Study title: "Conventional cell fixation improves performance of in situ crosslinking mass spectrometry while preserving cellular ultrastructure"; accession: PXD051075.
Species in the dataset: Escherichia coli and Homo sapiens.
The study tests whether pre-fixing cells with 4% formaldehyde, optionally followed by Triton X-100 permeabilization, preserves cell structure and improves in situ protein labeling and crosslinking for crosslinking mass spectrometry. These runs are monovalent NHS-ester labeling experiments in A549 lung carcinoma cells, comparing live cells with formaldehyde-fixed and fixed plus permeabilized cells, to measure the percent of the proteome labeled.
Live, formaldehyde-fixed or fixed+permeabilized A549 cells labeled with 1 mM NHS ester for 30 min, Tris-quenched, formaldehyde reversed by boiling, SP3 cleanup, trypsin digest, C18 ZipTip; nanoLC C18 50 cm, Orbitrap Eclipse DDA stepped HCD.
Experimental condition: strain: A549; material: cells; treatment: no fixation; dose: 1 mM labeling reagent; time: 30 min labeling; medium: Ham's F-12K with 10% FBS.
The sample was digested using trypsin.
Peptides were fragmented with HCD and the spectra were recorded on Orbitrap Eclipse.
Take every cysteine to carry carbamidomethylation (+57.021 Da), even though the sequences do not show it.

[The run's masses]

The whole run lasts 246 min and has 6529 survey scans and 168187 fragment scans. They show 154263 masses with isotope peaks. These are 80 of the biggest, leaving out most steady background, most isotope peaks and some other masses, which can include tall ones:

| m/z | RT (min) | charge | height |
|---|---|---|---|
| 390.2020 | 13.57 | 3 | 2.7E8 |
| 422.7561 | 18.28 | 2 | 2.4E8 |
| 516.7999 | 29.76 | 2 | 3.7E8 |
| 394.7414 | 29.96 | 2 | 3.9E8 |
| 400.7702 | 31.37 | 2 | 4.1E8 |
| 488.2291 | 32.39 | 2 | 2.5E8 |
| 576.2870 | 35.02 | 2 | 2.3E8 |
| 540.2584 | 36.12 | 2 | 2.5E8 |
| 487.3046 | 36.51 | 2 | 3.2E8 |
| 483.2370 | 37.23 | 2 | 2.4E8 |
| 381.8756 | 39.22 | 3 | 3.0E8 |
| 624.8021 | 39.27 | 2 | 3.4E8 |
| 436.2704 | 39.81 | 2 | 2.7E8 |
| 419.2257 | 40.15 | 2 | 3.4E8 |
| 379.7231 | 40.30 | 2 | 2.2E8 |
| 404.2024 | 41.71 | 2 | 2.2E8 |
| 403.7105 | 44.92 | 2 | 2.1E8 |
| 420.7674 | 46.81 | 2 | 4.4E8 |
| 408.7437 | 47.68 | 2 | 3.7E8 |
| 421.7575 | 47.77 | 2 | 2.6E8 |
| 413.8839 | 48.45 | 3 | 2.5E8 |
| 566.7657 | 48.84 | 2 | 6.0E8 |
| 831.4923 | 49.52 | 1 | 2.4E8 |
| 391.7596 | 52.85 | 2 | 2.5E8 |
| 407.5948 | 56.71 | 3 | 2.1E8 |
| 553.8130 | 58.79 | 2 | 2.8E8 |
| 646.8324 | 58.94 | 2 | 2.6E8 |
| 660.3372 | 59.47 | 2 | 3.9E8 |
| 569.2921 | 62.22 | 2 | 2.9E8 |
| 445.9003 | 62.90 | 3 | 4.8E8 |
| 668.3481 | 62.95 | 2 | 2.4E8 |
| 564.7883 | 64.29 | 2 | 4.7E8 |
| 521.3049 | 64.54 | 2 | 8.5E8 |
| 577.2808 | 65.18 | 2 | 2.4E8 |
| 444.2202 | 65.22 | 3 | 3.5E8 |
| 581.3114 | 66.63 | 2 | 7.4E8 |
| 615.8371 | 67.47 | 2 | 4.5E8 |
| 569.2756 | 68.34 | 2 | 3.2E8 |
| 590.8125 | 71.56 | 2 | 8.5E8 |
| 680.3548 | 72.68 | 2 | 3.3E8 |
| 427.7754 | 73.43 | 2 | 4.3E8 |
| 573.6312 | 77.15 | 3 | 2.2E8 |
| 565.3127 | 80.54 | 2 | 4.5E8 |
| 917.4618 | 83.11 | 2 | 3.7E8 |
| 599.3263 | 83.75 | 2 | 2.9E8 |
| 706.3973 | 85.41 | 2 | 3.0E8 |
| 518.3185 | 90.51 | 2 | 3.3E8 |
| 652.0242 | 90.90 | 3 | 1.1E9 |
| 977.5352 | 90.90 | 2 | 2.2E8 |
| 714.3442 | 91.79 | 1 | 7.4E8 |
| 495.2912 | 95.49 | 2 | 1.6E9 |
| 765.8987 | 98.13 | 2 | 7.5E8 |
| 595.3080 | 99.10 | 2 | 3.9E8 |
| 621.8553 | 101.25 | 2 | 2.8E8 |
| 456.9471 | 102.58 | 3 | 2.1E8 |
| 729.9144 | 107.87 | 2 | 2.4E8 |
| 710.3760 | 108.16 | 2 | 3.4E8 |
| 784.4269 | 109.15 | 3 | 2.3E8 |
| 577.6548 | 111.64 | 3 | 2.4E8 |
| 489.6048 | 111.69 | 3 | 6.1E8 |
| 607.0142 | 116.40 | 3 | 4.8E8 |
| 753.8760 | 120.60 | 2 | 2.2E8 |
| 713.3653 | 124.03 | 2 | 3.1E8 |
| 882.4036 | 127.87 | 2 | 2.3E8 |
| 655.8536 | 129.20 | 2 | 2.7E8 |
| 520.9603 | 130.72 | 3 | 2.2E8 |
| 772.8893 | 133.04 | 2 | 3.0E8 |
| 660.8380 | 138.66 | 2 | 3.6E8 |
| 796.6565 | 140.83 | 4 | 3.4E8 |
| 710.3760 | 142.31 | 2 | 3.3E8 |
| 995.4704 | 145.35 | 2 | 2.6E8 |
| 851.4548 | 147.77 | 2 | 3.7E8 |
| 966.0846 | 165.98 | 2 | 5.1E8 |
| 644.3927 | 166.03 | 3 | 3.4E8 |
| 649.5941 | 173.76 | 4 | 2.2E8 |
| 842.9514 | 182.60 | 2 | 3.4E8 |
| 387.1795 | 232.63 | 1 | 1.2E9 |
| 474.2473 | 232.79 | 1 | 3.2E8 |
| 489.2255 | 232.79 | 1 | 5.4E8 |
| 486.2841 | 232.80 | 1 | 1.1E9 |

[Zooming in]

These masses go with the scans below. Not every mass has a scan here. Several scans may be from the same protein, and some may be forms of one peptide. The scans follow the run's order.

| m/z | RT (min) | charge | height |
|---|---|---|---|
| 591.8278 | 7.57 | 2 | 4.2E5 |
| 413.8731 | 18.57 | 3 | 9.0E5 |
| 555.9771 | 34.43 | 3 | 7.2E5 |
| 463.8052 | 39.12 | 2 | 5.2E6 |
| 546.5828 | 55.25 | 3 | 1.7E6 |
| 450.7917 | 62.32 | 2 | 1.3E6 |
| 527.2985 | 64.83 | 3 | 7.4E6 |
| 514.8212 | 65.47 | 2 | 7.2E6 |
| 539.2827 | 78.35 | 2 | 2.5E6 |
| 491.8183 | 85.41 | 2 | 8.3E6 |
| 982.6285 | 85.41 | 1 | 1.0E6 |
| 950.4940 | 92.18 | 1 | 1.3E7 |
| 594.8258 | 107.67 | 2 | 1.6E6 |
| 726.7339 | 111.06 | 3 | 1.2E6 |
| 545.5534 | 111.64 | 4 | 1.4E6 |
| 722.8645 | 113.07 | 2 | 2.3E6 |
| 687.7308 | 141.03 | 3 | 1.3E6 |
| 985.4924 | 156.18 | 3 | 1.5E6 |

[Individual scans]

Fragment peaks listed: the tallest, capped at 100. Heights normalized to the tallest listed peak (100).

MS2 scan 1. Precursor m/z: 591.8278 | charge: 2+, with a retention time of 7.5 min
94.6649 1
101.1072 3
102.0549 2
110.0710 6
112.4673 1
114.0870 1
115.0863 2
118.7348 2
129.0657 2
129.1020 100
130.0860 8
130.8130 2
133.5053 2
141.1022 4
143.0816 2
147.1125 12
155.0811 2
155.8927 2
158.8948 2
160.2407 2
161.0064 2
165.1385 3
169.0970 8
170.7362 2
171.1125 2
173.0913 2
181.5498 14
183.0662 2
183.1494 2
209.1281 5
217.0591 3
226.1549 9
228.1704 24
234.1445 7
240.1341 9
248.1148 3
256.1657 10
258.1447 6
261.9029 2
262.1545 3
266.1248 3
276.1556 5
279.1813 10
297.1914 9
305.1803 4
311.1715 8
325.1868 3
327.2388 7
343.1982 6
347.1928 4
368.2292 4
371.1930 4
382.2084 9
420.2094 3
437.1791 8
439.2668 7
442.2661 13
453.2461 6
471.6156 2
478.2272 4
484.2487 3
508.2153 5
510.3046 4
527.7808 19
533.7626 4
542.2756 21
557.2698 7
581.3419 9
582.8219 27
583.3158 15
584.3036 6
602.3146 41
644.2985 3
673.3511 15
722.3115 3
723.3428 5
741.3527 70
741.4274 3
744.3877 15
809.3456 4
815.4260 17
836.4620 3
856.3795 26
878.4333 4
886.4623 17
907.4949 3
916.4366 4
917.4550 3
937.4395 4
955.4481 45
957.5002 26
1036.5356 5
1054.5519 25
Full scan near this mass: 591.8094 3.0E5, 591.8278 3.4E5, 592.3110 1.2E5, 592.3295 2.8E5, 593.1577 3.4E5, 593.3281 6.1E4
Peak labels: a1 101.1072, imm(E) 102.0549, y1-H2O 129.1020, y1-NH3 130.0860, y1 147.1125, b2-NH3 209.1281, b2 226.1549, int. PAA 240.1341, y2-H2O 258.1447, y2 276.1556, b3-H2O 279.1813, b3 297.1914, int. PAAA 311.1715, y3 347.1928, b4 368.2292, int. PAAAA 382.2084, b5 439.2668, int. PAAAAA 453.2461, b6 510.3046, y12²⁺ 527.7808, b7 581.3419, precursor-H2O²⁺ 582.8219, precursor-NH3²⁺ 583.3158, y6-H2O 584.3036, y6 602.3146, y7 673.3511, y8 744.3877, y9 815.4260, b10 836.4620, y10 886.4623, b11 907.4949, y11 957.5002, b12 1036.5356, y12 1054.5519
Rank 1: KPAAAAAPGTAEK, very high, 99%
Source protein: Serpin H1 (SERPINH1, P50454)

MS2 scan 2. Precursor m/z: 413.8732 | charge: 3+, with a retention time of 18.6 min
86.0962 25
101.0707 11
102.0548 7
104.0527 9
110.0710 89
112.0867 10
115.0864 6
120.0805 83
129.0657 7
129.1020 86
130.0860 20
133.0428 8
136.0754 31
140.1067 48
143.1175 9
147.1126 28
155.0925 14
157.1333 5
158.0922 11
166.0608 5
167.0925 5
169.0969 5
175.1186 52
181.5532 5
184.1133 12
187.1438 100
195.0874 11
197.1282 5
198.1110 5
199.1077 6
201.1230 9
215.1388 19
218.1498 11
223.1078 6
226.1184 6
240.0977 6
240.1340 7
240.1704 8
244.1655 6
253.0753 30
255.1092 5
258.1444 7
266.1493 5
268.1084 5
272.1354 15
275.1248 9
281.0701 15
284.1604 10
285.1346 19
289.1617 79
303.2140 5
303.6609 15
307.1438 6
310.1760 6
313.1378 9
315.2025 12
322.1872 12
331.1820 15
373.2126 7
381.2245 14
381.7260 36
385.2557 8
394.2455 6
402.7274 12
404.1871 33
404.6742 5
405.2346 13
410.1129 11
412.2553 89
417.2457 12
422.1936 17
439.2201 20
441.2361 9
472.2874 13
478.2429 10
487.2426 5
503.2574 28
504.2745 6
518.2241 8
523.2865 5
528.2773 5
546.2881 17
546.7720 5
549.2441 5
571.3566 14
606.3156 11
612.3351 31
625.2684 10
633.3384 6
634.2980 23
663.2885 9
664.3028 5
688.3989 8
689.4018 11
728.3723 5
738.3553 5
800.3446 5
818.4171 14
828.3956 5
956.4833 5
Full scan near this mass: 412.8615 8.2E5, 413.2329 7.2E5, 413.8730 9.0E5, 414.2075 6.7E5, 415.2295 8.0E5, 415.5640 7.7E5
Peak labels: imm(M) 104.0527, imm(H) 110.0710, imm(R-NH3) 112.0867, imm(F) 120.0805, y1-NH3 158.0922, y1 175.1186, y2-NH3 272.1354, b2 285.1346, y2 289.1617, b4²⁺ 303.6609, y3 404.1871, b3 422.1936, y7²⁺ 478.2429, y4 503.2574, y8²⁺ 546.7720, b4 606.3156, y5 634.2980, y6 818.4171
Rank 1: FHHK(prop)MVDNR, high, 90%
Source protein: Serpin H1 (SERPINH1, P50454)

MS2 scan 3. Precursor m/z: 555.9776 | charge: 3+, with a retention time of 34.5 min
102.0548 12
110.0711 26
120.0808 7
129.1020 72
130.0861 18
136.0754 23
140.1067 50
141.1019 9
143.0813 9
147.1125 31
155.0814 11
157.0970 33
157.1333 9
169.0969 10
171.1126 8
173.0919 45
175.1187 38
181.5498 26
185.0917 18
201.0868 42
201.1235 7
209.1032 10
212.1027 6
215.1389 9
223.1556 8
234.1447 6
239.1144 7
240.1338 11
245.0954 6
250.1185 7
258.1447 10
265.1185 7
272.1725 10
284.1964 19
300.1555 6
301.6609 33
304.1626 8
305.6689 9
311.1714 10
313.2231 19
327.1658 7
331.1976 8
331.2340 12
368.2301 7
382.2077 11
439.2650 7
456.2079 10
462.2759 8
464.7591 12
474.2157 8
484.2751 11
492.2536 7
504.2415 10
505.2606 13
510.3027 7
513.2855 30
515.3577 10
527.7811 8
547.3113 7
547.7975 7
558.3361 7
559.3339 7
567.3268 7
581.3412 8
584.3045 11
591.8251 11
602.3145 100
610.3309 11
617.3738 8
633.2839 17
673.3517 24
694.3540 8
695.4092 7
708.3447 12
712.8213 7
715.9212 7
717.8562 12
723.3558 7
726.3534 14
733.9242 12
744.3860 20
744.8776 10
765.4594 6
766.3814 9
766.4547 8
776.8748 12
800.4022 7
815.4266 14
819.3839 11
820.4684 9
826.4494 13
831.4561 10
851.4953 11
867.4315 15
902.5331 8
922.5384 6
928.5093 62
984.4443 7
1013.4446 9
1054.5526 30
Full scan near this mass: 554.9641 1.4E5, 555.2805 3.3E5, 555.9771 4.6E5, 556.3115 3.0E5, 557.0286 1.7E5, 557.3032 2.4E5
Compared with scan 1, this peptide measures about 483.27 Da heavier. Recurring here: scan 1's y1, y6, y7, y8, y9, y12 and y12²⁺. Moved by the same mass: scan 1's b4 to 851.4953 (b8 here), b5 to 922.5384 (b9 here).
Peak labels: imm(E) 102.0548, y1-H2O 129.1020, y1-NH3 130.0861, y1 147.1125, a2 173.0919, b2 201.0868, int. PAA 240.1338, y2-H2O 258.1447, b3 300.1555, y6²⁺ 301.6609, int. PAAA 311.1714, int. APGT 327.1658, int. KPAA 368.2301, int. PAAAA 382.2077, int. PGTAE 456.2079, b4 484.2751, y5 505.2606, y12²⁺ 527.7811, b12²⁺ 581.3412, y6-H2O 584.3045, y13²⁺ 591.8251, y6 602.3145, y7 673.3517, y8 744.3860, y9 815.4266, b8 851.4953, b9 922.5384, y12 1054.5526
Rank 1: AEVK(prop)KPAAAAAPGTAEK, high, 90%
Source protein: Serpin H1 (SERPINH1, P50454)

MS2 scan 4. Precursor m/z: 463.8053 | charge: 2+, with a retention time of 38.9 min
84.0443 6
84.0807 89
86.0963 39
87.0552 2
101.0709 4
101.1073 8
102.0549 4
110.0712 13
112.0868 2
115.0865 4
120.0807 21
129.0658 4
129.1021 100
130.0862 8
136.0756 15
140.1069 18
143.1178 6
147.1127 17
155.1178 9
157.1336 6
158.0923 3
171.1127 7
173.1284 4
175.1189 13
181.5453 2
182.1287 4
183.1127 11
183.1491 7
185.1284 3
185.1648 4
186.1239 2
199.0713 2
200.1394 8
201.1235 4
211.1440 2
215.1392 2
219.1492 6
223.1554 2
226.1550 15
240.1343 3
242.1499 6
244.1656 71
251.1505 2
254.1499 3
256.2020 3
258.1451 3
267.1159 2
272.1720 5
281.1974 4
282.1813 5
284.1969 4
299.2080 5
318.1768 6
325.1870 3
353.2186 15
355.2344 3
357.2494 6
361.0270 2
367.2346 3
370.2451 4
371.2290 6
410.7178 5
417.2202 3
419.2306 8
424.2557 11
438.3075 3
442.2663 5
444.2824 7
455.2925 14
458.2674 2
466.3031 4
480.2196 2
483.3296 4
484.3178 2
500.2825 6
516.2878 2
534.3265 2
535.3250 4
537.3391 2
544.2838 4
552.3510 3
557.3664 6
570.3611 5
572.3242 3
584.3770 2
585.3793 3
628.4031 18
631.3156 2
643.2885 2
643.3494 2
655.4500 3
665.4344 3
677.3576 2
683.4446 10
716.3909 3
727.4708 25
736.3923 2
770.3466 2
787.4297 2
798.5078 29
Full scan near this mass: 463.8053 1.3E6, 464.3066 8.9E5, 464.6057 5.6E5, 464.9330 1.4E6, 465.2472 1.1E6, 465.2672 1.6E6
Peak labels: imm(K-NH3) 84.0807, imm(L/I) 86.0963, a1 101.1073, y1-H2O 129.1021, y1-NH3 130.0862, y1 147.1127, b2-H2O 182.1287, b2-NH3 183.1127, b2 200.1394, y2-H2O 226.1550, int. AVA 242.1499, y2 244.1656, b3-H2O 281.1974, b3-NH3 282.1813, int. VAI 284.1969, b3 299.2080, b4-NH3 353.2186, y7-H2O²⁺ 355.2344, y3 357.2494, b4 370.2451, int. VAIS 371.2290, y4 444.2824, precursor-NH3²⁺ 455.2925, b5-NH3 466.3031, b5 483.3296, b6-H2O 552.3510, y5 557.3664, b6 570.3611, y6 628.4031, a7 655.4500, b7-H2O 665.4344, b7 683.4446, y7 727.4708, y8 798.5078
Rank 1: KAVAISLPK, very high, 99%
Source protein: Serpin H1 (SERPINH1, P50454)

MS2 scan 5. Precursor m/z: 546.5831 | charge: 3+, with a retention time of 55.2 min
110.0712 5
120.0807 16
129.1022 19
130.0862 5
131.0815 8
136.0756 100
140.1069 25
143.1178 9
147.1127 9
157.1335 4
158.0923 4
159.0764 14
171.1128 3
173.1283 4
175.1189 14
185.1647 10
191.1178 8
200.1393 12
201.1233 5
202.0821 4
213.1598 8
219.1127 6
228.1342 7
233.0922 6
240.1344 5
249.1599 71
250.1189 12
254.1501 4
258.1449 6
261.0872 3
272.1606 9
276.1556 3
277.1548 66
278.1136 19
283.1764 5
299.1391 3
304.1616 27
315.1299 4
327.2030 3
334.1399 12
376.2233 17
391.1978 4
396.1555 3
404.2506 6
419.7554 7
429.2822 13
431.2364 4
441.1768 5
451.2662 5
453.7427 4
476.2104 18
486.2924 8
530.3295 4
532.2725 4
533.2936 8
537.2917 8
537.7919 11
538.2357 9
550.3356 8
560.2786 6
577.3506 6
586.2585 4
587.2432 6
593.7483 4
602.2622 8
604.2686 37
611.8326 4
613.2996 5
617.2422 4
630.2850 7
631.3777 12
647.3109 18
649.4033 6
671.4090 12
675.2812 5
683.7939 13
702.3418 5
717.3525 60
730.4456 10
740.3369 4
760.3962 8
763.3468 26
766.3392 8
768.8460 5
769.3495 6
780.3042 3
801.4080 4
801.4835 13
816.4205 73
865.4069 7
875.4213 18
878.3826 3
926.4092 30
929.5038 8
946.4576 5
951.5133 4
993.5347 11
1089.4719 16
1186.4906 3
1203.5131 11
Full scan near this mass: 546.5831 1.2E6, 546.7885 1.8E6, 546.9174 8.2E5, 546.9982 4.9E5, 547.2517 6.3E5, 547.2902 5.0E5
Peak labels: y1-H2O 129.1022, y1-NH3 130.0862, a2 131.0815, imm(Y) 136.0756, y1 147.1127, b2 159.0764, b3-H2O 254.1501, y2-H2O 258.1449, b3 272.1606, y2 276.1556, int. LYN 391.1978, y3 404.2506, int. YNY 441.1768, y4 533.2936, y9-NH3²⁺ 593.7483, y9²⁺ 602.2622, y10-NH3²⁺ 675.2812, y10²⁺ 683.7939, y11²⁺ 740.3369, y6 763.3468, y12²⁺ 768.8460, y12²⁺+i 769.3495, y7 926.4092, y8 1089.4719, y9-NH3 1186.4906, y9 1203.5131
Rank 1: TGLYNYYDDEKEK, very high, 99%
Source protein: Serpin H1 (SERPINH1, P50454)
Looks chimeric with: YLVIQGDER, 2+, precursor 546.79. Ions: y1 175.1189, b2 277.1548, y2 304.1616, b3 376.2233, y4 476.2104, y5 604.2686, y6 717.3525, y7 816.4205, y8 929.5038

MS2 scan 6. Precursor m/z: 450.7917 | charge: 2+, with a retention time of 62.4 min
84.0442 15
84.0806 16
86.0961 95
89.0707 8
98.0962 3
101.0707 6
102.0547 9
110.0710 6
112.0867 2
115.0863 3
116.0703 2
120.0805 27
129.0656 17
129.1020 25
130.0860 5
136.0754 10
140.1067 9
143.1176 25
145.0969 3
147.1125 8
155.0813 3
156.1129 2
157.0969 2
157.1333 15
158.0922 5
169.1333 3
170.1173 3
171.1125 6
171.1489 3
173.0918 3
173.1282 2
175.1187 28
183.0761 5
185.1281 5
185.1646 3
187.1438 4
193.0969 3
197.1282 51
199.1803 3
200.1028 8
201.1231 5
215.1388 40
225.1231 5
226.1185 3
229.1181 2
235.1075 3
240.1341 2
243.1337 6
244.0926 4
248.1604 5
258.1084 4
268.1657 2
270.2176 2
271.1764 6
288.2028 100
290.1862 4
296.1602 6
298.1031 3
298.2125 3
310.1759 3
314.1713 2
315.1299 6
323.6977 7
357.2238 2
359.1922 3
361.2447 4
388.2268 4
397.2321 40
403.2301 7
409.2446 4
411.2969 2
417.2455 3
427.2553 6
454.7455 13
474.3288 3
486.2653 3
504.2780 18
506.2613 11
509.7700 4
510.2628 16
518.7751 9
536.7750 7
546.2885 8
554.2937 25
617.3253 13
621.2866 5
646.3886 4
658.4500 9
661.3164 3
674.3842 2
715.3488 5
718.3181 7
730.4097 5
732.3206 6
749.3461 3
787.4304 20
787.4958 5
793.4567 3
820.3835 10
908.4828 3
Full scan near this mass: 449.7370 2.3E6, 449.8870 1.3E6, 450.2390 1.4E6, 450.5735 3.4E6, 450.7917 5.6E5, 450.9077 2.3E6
Peak labels: imm(E-H2O) 84.0442, imm(K-NH3) 84.0806, imm(L/I) 86.0961, imm(E) 102.0547, y1-H2O 129.1020, y1-NH3 130.0860, y1 147.1125, a2 215.1388, b2-H2O 225.1231, b2 243.1337, y2 248.1604, y3 361.2447, b3-H2O 409.2446, int. K(prop)LL 411.2969, b3 427.2553, y4 474.3288, y5 658.4500, y6 787.4958
Rank 1: LEK(prop)LLTK, moderate, 75%
Source protein: Serpin H1 (SERPINH1, P50454) (or a close relative), if the peptide is right

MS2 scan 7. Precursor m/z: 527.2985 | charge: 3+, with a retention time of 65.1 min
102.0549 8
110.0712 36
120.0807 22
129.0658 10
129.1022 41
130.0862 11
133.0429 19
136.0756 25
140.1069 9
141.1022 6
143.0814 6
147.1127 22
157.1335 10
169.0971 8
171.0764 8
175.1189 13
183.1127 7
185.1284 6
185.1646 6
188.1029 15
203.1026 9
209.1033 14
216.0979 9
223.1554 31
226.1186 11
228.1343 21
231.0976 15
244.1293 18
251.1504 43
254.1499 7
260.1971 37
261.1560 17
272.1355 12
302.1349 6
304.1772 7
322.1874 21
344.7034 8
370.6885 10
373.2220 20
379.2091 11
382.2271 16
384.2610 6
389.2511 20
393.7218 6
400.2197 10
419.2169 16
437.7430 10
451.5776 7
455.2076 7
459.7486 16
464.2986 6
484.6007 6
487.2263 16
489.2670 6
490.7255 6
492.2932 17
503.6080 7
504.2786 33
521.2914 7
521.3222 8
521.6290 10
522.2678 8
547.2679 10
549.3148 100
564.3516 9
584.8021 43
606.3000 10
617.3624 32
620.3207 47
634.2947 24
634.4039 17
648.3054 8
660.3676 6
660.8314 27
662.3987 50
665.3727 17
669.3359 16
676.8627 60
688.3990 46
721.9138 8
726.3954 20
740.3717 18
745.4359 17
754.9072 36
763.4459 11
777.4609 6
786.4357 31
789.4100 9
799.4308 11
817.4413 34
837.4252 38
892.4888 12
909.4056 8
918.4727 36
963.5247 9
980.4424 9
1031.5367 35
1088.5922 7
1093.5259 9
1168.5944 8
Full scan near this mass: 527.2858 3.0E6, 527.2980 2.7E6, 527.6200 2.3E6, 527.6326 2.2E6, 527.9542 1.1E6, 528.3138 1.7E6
Peak labels: imm(E) 102.0549, imm(H) 110.0712, y1-H2O 129.1022, y1-NH3 130.0862, y1 147.1127, int. LA-CO 157.1335, int. LA 185.1284, int. TE-CO 203.1026, a2 223.1554, int. TE 231.0976, y2-NH3 244.1293, b2 251.1504, y2 261.1560, int. TEA 302.1349, b3-H2O 304.1772, b3 322.1874, y6²⁺ 344.7034, b8-H2O²⁺ 373.2220, b4 379.2091, b8²⁺ 382.2271, y3 389.2511, y7-H2O²⁺ 400.2197, b9-H2O²⁺ 437.7430, y8²⁺ 459.7486, a5 464.2986, b5 492.2932, y4 504.2786, precursor-H2O³⁺ 521.2914, a6 521.3222, precursor-H2O³⁺+i 521.6290, b6 549.3148, y5 617.3624, a7 634.4039, b13²⁺ 660.3676, b7 662.3987, y13²⁺ 665.3727, y6 688.3990, y14²⁺ 721.9138, b8-H2O 745.4359, b8 763.4459, y7-H2O 799.4308, y7 817.4413, b9 892.4888, b10 963.5247, y10 1088.5922
Rank 1: HLAGLGLTEAIDKNK, very high, 99%
Source protein: Serpin H1 (SERPINH1, P50454)
Looks chimeric with: AGVLAHLEEERDLK, 3+, precursor 527.29. Ions: b2 129.0658, b3 228.1343, y2 260.1971, y6 789.4100, y8 1031.5367, y9 1168.5944

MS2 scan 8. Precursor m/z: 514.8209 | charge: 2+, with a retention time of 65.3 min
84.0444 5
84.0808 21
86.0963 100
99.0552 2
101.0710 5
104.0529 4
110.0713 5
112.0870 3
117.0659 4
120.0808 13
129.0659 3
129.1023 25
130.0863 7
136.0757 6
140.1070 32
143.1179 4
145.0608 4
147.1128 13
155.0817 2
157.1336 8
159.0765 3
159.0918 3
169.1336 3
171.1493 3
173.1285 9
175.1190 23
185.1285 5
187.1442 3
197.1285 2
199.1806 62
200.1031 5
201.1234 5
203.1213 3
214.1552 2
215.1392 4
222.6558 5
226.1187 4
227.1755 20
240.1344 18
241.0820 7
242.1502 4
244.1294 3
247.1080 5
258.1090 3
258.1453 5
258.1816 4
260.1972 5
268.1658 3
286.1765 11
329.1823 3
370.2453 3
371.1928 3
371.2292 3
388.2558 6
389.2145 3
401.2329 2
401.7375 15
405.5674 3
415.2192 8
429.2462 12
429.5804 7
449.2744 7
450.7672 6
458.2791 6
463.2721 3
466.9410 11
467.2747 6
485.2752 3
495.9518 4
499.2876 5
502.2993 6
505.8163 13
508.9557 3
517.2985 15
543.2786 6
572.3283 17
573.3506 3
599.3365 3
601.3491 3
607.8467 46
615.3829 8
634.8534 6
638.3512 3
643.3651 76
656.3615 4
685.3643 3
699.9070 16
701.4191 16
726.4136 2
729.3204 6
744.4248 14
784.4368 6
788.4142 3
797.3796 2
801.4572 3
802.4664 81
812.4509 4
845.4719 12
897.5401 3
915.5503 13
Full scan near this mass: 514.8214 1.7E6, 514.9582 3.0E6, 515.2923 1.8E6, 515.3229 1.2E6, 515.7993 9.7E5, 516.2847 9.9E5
Peak labels: imm(E-H2O) 84.0444, imm(K-NH3) 84.0808, imm(L/I) 86.0963, imm(Q) 101.0710, y1-H2O 129.1023, y1-NH3 130.0863, y1 147.1128, a2 199.1806, b2 227.1755, y2 260.1972, y3-H2O 370.2453, int. EQL 371.1928, y3-NH3 371.2292, y3 388.2558, y6²⁺ 401.7375, int. TK(prop)E 415.2192, y7-H2O²⁺ 449.2744, y7²⁺ 458.2791, y4-H2O 499.2876, precursor-H2O²⁺ 505.8163, y4 517.2985, int. TK(prop)EQ 543.2786, y5 701.4191, y6 802.4664, y7-H2O 897.5401, y7 915.5503
Rank 1: LLTK(prop)EQLK, high, 90%
Source protein: Serpin H1 (SERPINH1, P50454)

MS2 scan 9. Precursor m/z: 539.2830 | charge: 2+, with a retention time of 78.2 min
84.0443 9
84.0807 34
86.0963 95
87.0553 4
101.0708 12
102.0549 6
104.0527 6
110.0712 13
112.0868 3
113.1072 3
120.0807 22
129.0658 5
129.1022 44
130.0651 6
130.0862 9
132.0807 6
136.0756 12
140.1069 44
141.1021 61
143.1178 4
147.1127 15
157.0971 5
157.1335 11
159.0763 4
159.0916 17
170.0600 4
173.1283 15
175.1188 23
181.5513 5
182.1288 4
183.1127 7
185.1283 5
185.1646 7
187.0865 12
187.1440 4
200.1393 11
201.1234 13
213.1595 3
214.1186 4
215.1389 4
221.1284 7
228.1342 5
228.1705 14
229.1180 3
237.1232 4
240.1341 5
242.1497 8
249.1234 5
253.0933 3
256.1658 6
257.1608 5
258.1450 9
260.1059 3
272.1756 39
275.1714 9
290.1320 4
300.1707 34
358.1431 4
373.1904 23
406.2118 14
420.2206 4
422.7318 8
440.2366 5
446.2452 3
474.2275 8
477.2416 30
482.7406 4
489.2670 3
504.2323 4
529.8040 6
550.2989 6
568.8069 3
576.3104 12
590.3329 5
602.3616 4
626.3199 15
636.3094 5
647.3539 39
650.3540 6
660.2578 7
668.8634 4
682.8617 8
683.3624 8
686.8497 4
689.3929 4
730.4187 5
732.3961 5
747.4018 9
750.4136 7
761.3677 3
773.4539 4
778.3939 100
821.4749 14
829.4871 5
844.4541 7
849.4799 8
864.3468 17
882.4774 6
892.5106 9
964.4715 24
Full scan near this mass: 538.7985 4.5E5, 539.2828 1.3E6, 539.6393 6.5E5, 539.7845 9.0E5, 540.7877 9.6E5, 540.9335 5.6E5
Peak labels: imm(Q-NH3) 84.0443, imm(K-NH3) 84.0807, imm(L/I) 86.0963, imm(Q) 101.0708, imm(M) 104.0527, y1-H2O 129.1022, y1-NH3 130.0862, y1 147.1127, imm(W) 159.0916, y2-H2O 257.1608, y2-NH3 258.1450, a2 272.1756, y2 275.1714, b2 300.1707, int. MGK(prop) 373.1904, y3 406.2118, y7-NH3²⁺ 474.2275, y7²⁺ 482.7406, int. MGK(prop)M 504.2323, y4 590.3329, y5 647.3539, y6-NH3 761.3677, y6 778.3939, y7 964.4715
Rank 1: IWMGK(prop)MQK, high, 90%
Source protein: Serpin H1 (SERPINH1, P50454)

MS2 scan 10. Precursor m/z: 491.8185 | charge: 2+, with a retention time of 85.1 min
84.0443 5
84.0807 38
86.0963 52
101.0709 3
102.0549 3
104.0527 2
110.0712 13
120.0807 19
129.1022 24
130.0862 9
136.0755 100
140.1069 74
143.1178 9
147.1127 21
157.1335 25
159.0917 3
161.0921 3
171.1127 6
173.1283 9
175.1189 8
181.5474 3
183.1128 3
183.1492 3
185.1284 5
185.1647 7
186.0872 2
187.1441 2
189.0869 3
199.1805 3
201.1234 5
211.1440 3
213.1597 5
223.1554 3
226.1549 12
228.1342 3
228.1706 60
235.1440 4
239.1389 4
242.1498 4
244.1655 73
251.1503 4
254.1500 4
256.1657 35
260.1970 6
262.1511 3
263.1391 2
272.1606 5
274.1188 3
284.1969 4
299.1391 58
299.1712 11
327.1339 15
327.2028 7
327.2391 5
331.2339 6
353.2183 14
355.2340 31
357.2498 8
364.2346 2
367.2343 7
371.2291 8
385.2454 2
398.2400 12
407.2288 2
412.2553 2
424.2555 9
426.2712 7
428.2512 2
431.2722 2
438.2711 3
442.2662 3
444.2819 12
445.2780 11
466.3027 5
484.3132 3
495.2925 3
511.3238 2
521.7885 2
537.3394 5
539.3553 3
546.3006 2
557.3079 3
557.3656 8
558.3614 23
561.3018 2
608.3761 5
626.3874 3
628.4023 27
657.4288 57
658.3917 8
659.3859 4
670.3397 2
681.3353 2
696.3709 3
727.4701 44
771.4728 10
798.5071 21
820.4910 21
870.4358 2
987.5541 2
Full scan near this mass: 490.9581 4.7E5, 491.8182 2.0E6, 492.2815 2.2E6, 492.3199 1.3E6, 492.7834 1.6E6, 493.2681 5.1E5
Against scan 4, the neutral mass is about 56.03 Da heavier. Recurring here: that scan's y1, y2, y3, y4, y5, y6, y7 and y8. Moved by the same mass: that scan's b2 to 256.1657, b3 to 355.2340, b4 to 426.2712, b5 to 539.3553, b6 to 626.3874.
Peak labels: imm(K-NH3) 84.0807, imm(L/I) 86.0963, y1-H2O 129.1022, y1-NH3 130.0862, y1 147.1127, a1 157.1335, y2-H2O 226.1549, a2 228.1706, b2-NH3 239.1389, int. AVA 242.1498, y2 244.1655, int. AIS-H2O 254.1500, b2 256.1657, int. AIS 272.1606, int. VAI 284.1969, a3 327.2391, b3 355.2340, y3 357.2498, int. VAIS 371.2291, int. AISL 385.2454, b4 426.2712, y4 444.2819, b5 539.3553, y5 557.3656, b6-H2O 608.3761, b6 626.3874, y6 628.4023, y7 727.4701, y8 798.5071
Rank 1: K(prop)AVAISLPK, high, 90%
Source protein: Serpin H1 (SERPINH1, P50454)

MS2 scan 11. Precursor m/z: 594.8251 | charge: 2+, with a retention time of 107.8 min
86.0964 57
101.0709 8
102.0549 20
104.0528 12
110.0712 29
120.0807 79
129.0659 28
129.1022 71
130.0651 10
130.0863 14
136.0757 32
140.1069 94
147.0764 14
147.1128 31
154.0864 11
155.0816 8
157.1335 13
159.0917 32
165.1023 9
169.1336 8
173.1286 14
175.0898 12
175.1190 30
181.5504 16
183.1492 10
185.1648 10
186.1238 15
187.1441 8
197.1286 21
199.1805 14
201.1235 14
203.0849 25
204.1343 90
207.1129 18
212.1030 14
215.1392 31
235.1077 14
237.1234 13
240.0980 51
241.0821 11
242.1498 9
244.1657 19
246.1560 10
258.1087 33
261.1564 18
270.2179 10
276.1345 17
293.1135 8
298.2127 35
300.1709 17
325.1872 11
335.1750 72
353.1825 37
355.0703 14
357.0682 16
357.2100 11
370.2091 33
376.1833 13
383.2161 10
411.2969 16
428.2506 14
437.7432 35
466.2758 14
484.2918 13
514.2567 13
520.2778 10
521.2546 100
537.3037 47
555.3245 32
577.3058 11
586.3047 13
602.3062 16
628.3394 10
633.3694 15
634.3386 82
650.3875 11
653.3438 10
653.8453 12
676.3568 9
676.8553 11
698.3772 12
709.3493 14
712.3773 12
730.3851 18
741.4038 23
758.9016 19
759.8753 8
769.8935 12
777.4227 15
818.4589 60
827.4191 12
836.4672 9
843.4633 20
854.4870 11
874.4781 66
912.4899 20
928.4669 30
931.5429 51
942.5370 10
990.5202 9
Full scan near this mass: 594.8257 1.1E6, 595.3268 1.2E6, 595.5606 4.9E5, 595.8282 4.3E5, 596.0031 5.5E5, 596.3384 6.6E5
Peak labels: imm(L/I) 86.0964, imm(Q) 101.0709, a1 102.0549, imm(M) 104.0528, y1-H2O 129.1022, y1-NH3 130.0863, y1 147.1128, imm(W) 159.0917, y2-H2O 186.1238, y2 204.1343, b2-H2O 240.0980, b2-NH3 241.0821, b2 258.1087, y3 335.1750, b3-H2O 353.1825, int. LK(prop)I 411.2969, y7²⁺ 466.2758, int. K(prop)IW 484.2918, y4 521.2546, b4-H2O 537.3037, y5 634.3386, b5-H2O 650.3875, y6 818.4589, b6-H2O 836.4672, y7 931.5429
Rank 1: EQLK(prop)IWMGK, high, 90%
Source protein: Serpin H1 (SERPINH1, P50454)

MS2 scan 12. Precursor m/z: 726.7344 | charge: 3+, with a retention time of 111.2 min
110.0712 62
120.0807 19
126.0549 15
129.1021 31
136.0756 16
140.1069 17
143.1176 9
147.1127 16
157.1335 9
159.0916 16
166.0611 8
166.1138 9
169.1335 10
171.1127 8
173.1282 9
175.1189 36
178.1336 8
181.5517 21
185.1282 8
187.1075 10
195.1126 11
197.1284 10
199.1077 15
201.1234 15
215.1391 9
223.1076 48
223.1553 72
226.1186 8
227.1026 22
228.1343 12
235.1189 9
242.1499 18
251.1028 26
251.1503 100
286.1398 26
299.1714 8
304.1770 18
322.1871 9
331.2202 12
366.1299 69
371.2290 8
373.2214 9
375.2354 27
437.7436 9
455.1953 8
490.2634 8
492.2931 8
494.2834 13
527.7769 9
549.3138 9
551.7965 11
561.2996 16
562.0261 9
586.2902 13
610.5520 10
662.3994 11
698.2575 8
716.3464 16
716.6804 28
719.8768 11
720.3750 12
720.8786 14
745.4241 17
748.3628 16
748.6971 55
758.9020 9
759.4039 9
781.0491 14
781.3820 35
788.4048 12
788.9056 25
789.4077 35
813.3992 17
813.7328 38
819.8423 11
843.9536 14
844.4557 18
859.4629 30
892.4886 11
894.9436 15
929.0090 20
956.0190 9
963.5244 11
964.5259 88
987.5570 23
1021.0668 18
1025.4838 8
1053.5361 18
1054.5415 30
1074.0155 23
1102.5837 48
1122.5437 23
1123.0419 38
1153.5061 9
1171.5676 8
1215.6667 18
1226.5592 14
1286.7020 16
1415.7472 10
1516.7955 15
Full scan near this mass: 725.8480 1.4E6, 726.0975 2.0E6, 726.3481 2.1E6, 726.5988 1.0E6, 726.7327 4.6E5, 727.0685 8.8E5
Against scan 7, this peptide measures about 598.31 Da heavier. The peaks in common include scan 7's b2, b3, b5, b6, b7, b9 and b10. Moved by the same mass: that scan's y1 to 745.4241 (y6 here), y2 to 859.4629 (y7 here), y3 to 987.5570 (y8 here), y4 to 1102.5837 (y9 here), y5 to 1215.6667 (y10 here).
Peak labels: imm(H) 110.0712, y1 175.1189, a2 223.1553, int. GLG 228.1343, int. LAG 242.1499, b2 251.1503, int. AGLG 299.1714, b3-H2O 304.1770, b3 322.1871, b8-H2O²⁺ 373.2214, y3 375.2354, b9-H2O²⁺ 437.7436, y4 490.2634, b5 492.2931, y8²⁺ 494.2834, b6 549.3138, y9²⁺ 551.7965, y5 561.2996, b7 662.3994, y6 745.4241, y13²⁺ 758.9020, y13²⁺+i 759.4039, y15²⁺ 843.9536, y15²⁺+i 844.4557, y7 859.4629, b9 892.4886, y17²⁺ 929.0090, y18-NH3²⁺ 956.0190, b10 963.5244, y18²⁺ 964.5259, y8 987.5570, y19²⁺ 1021.0668, y9 1102.5837, y10 1215.6667, y11 1286.7020, y12 1415.7472, y13 1516.7955
Rank 1: HLAGLGLTEAIDKNK(prop)ADLSR, high, 90%
Source protein: Serpin H1 (SERPINH1, P50454)

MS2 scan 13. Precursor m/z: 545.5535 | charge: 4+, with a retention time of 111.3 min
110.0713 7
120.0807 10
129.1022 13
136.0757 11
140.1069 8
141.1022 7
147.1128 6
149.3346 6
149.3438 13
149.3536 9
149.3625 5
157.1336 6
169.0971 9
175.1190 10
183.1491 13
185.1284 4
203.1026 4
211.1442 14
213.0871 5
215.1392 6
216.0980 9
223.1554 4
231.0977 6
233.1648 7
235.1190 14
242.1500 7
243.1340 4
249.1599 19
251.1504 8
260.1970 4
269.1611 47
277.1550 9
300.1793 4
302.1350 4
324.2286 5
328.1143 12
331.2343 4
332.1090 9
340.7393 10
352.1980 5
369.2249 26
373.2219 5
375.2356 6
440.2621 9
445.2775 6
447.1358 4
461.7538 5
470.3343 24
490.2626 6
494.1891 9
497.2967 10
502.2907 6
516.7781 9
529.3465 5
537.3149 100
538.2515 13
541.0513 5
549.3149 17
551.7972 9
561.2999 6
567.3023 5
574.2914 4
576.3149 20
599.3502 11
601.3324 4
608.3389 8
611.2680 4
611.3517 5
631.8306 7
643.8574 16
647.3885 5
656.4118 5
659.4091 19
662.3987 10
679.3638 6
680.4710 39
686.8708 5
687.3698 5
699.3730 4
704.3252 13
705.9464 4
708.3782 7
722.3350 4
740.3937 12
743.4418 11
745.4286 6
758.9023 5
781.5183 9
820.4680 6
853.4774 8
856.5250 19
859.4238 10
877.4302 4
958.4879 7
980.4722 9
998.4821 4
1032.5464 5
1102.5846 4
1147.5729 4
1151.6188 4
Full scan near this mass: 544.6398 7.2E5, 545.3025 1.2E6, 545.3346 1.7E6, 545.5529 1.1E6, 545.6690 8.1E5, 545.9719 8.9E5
Peak labels: imm(H) 110.0713, y1 175.1190, a2 223.1554, b2 251.1504, b8-H2O²⁺ 373.2219, y3 375.2356, y4 490.2626, precursor-NH3⁴⁺ 541.0513, b6 549.3149, y9²⁺ 551.7972, y5 561.2999, y10²⁺ 608.3389, y11²⁺ 643.8574, b7 662.3987, y12-H2O²⁺ 699.3730, y12²⁺ 708.3782, y13²⁺ 758.9023, y9 1102.5846
Rank 1: HLAGLGLTEAIDKNK(prop)ADLSR with an M+1 precursor, very low, 35% / HLAGLGLTEAIDK(prop)NKADLSR with an M+1 precursor, very low, 5%
Source protein: Serpin H1 (SERPINH1, P50454), if the peptide is right

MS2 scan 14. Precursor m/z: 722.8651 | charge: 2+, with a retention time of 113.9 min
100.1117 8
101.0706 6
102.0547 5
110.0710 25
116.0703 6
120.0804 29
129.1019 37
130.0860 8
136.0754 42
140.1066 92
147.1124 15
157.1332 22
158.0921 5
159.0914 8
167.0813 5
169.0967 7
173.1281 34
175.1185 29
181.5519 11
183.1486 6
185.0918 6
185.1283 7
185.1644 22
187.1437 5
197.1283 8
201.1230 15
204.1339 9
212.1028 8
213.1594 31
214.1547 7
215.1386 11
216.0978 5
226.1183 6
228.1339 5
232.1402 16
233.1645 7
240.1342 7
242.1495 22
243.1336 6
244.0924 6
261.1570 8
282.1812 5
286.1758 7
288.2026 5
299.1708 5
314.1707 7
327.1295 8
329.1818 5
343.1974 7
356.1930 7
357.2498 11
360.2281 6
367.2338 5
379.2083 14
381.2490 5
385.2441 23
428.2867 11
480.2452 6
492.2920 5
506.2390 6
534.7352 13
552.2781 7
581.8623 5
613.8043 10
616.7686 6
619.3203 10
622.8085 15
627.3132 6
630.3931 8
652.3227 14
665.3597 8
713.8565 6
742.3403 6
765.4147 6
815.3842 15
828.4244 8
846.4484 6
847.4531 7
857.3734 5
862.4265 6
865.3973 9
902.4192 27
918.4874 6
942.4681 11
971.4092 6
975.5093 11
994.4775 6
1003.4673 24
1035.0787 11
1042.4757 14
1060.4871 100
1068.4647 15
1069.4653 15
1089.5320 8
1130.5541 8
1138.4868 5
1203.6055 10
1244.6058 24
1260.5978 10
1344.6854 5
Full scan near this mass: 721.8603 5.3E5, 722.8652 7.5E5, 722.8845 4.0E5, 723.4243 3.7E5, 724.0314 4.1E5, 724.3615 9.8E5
Peak labels: imm(F) 120.0804, imm(Y) 136.0754, y1-NH3 158.0921, a2 173.1281, y1 175.1185, b2 201.1230, y2 232.1402, int. K(prop)GT 343.1974, a3 357.2498, b3-H2O 367.2338, y3 379.2083, b3 385.2441, y4 492.2920, y10-H2O²⁺ 613.8043, y10²⁺ 622.8085, y5 652.3227, precursor-H2O²⁺ 713.8565, y6 815.3842, y7 902.4192, y8 1003.4673, y9-H2O 1042.4757, y9 1060.4871, y10 1244.6058
Rank 1: SLK(prop)GTSYCLFGR, high, 90%
Source protein: Kanadaptin (SLC4A1AP, Q9BWU0)

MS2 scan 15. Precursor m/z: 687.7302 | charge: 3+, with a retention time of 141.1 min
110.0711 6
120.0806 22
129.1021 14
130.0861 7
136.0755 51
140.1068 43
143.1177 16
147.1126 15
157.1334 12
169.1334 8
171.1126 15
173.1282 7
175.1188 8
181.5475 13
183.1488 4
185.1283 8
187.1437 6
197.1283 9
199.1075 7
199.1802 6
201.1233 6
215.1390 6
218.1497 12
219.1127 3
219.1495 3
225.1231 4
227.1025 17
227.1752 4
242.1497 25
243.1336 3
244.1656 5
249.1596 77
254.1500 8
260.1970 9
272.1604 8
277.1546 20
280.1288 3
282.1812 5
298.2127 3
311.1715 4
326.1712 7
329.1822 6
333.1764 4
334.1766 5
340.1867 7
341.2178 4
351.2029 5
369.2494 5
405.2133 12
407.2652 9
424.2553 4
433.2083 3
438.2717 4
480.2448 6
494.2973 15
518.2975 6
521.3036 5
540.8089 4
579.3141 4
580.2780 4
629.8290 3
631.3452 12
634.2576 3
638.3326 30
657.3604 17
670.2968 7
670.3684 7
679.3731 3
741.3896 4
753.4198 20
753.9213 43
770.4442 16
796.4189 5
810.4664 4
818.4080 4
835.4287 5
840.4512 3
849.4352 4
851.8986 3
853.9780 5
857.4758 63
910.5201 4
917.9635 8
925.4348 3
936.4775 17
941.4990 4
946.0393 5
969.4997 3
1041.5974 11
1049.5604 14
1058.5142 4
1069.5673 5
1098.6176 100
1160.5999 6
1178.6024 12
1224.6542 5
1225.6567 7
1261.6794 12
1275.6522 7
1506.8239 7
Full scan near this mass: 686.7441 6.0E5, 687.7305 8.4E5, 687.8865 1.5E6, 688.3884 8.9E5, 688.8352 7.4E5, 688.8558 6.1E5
Peak labels: imm(H) 110.0711, y1-H2O 129.1021, y1-NH3 130.0861, a2 143.1177, y1 147.1126, b2 171.1126, b3 242.1497, b5-H2O 424.2553, b9-H2O²⁺ 438.2717, y6 741.3896, y13²⁺ 753.4198, y13²⁺+i 753.9213, b15-H2O²⁺ 770.4442, y7 840.4512, y8 969.4997, y11 1224.6542, y11+i 1225.6567
Rank 1: AVAISLPK(prop)GVVEVTHDLQK with an M+1 precursor, low, 40%
Source protein: Serpin H1 (SERPINH1, P50454), if the peptide is right

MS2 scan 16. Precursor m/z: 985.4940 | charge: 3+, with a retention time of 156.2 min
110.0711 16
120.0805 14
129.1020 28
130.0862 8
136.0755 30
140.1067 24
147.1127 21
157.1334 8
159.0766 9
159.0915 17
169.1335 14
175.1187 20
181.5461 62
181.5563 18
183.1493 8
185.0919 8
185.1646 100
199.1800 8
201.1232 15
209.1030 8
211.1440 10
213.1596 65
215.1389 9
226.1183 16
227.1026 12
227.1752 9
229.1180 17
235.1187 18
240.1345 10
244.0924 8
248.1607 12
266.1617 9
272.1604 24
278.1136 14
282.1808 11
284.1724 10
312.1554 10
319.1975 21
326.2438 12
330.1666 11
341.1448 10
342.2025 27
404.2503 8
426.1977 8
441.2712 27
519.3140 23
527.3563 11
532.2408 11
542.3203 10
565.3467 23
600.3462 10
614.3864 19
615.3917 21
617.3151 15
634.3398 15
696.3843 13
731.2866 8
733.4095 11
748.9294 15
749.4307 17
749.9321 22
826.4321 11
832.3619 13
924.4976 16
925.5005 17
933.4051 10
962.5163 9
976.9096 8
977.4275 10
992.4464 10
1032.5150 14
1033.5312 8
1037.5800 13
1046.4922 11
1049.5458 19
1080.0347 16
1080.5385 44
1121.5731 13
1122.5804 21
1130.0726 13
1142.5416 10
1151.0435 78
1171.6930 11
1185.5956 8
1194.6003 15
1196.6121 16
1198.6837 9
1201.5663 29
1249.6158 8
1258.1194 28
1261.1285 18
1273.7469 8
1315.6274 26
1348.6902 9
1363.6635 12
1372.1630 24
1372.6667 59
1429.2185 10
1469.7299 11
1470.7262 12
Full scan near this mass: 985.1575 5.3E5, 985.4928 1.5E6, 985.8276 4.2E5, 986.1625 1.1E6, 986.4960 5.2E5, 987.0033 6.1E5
Peak labels: imm(F) 120.0805, y1-H2O 129.1020, y1-NH3 130.0862, imm(Y) 136.0755, y1 147.1127, imm(W) 159.0915, a2 185.1646, y4-NH3²⁺ 201.1232, b2 213.1596, y2 248.1607, int. TVA 272.1604, int. DLT-H2O 312.1554, y3 319.1975, b3 326.2438, int. DLT 330.1666, int. ILD 342.2025, b4 441.2712, y5 519.3140, y6-NH3 617.3151, y6 634.3398, y7 733.4095, y9 962.5163, y10-NH3 1032.5150, y10 1049.5458, y11 1196.6121, y13 1469.7299, y13+i 1470.7262
Rank 1: VILDLTPNYRGENSWFSTQVDTVATK, high, 90%
Source protein: Amino acid transporter heavy chain SLC3A2 (SLC3A2, P08195)

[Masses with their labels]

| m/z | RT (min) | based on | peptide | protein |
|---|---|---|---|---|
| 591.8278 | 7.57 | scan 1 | KPAAAAAPGTAEK | SERPINH1 |
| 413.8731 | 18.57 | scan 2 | FHHK(prop)MVDNR | SERPINH1 |
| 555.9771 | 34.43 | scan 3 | AEVK(prop)KPAAAAAPGTAEK | SERPINH1 |
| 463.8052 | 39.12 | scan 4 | KAVAISLPK | SERPINH1 |
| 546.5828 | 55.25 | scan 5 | TGLYNYYDDEKEK | SERPINH1 |
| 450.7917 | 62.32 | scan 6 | LEK(prop)LLTK (uncertain) | SERPINH1 (or a close relative), if the peptide is right |
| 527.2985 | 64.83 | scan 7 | HLAGLGLTEAIDKNK | SERPINH1 |
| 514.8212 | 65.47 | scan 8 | LLTK(prop)EQLK | SERPINH1 |
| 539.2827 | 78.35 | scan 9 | IWMGK(prop)MQK | SERPINH1 |
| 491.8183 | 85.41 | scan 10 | K(prop)AVAISLPK | SERPINH1 |
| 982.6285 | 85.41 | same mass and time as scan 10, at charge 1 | K(prop)AVAISLPK | SERPINH1 |
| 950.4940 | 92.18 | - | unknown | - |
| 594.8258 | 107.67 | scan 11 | EQLK(prop)IWMGK | SERPINH1 |
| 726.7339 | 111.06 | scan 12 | HLAGLGLTEAIDKNK(prop)ADLSR | SERPINH1 |
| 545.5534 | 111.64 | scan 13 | HLAGLGLTEAIDKNK(prop)ADLSR with an M+1 precursor (only a guess) | SERPINH1, if the peptide is right |
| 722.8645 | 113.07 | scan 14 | SLK(prop)GTSYCLFGR | SLC4A1AP |
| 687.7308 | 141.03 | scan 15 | AVAISLPK(prop)GVVEVTHDLQK with an M+1 precursor (only a guess) | SERPINH1, if the peptide is right |
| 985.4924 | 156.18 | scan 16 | VILDLTPNYRGENSWFSTQVDTVATK | SLC3A2 |

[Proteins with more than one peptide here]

- Scans 1, 2, 3, 4, 5, 7, 8, 9, 10, 11 and 12: 10 peptides of Serpin H1 (SERPINH1, P50454). These scans cover residues 19-35, 214-222, 240-252, 284-308 and 320-339 of its 418 residues. Scans 6, 13 and 15 may belong here too.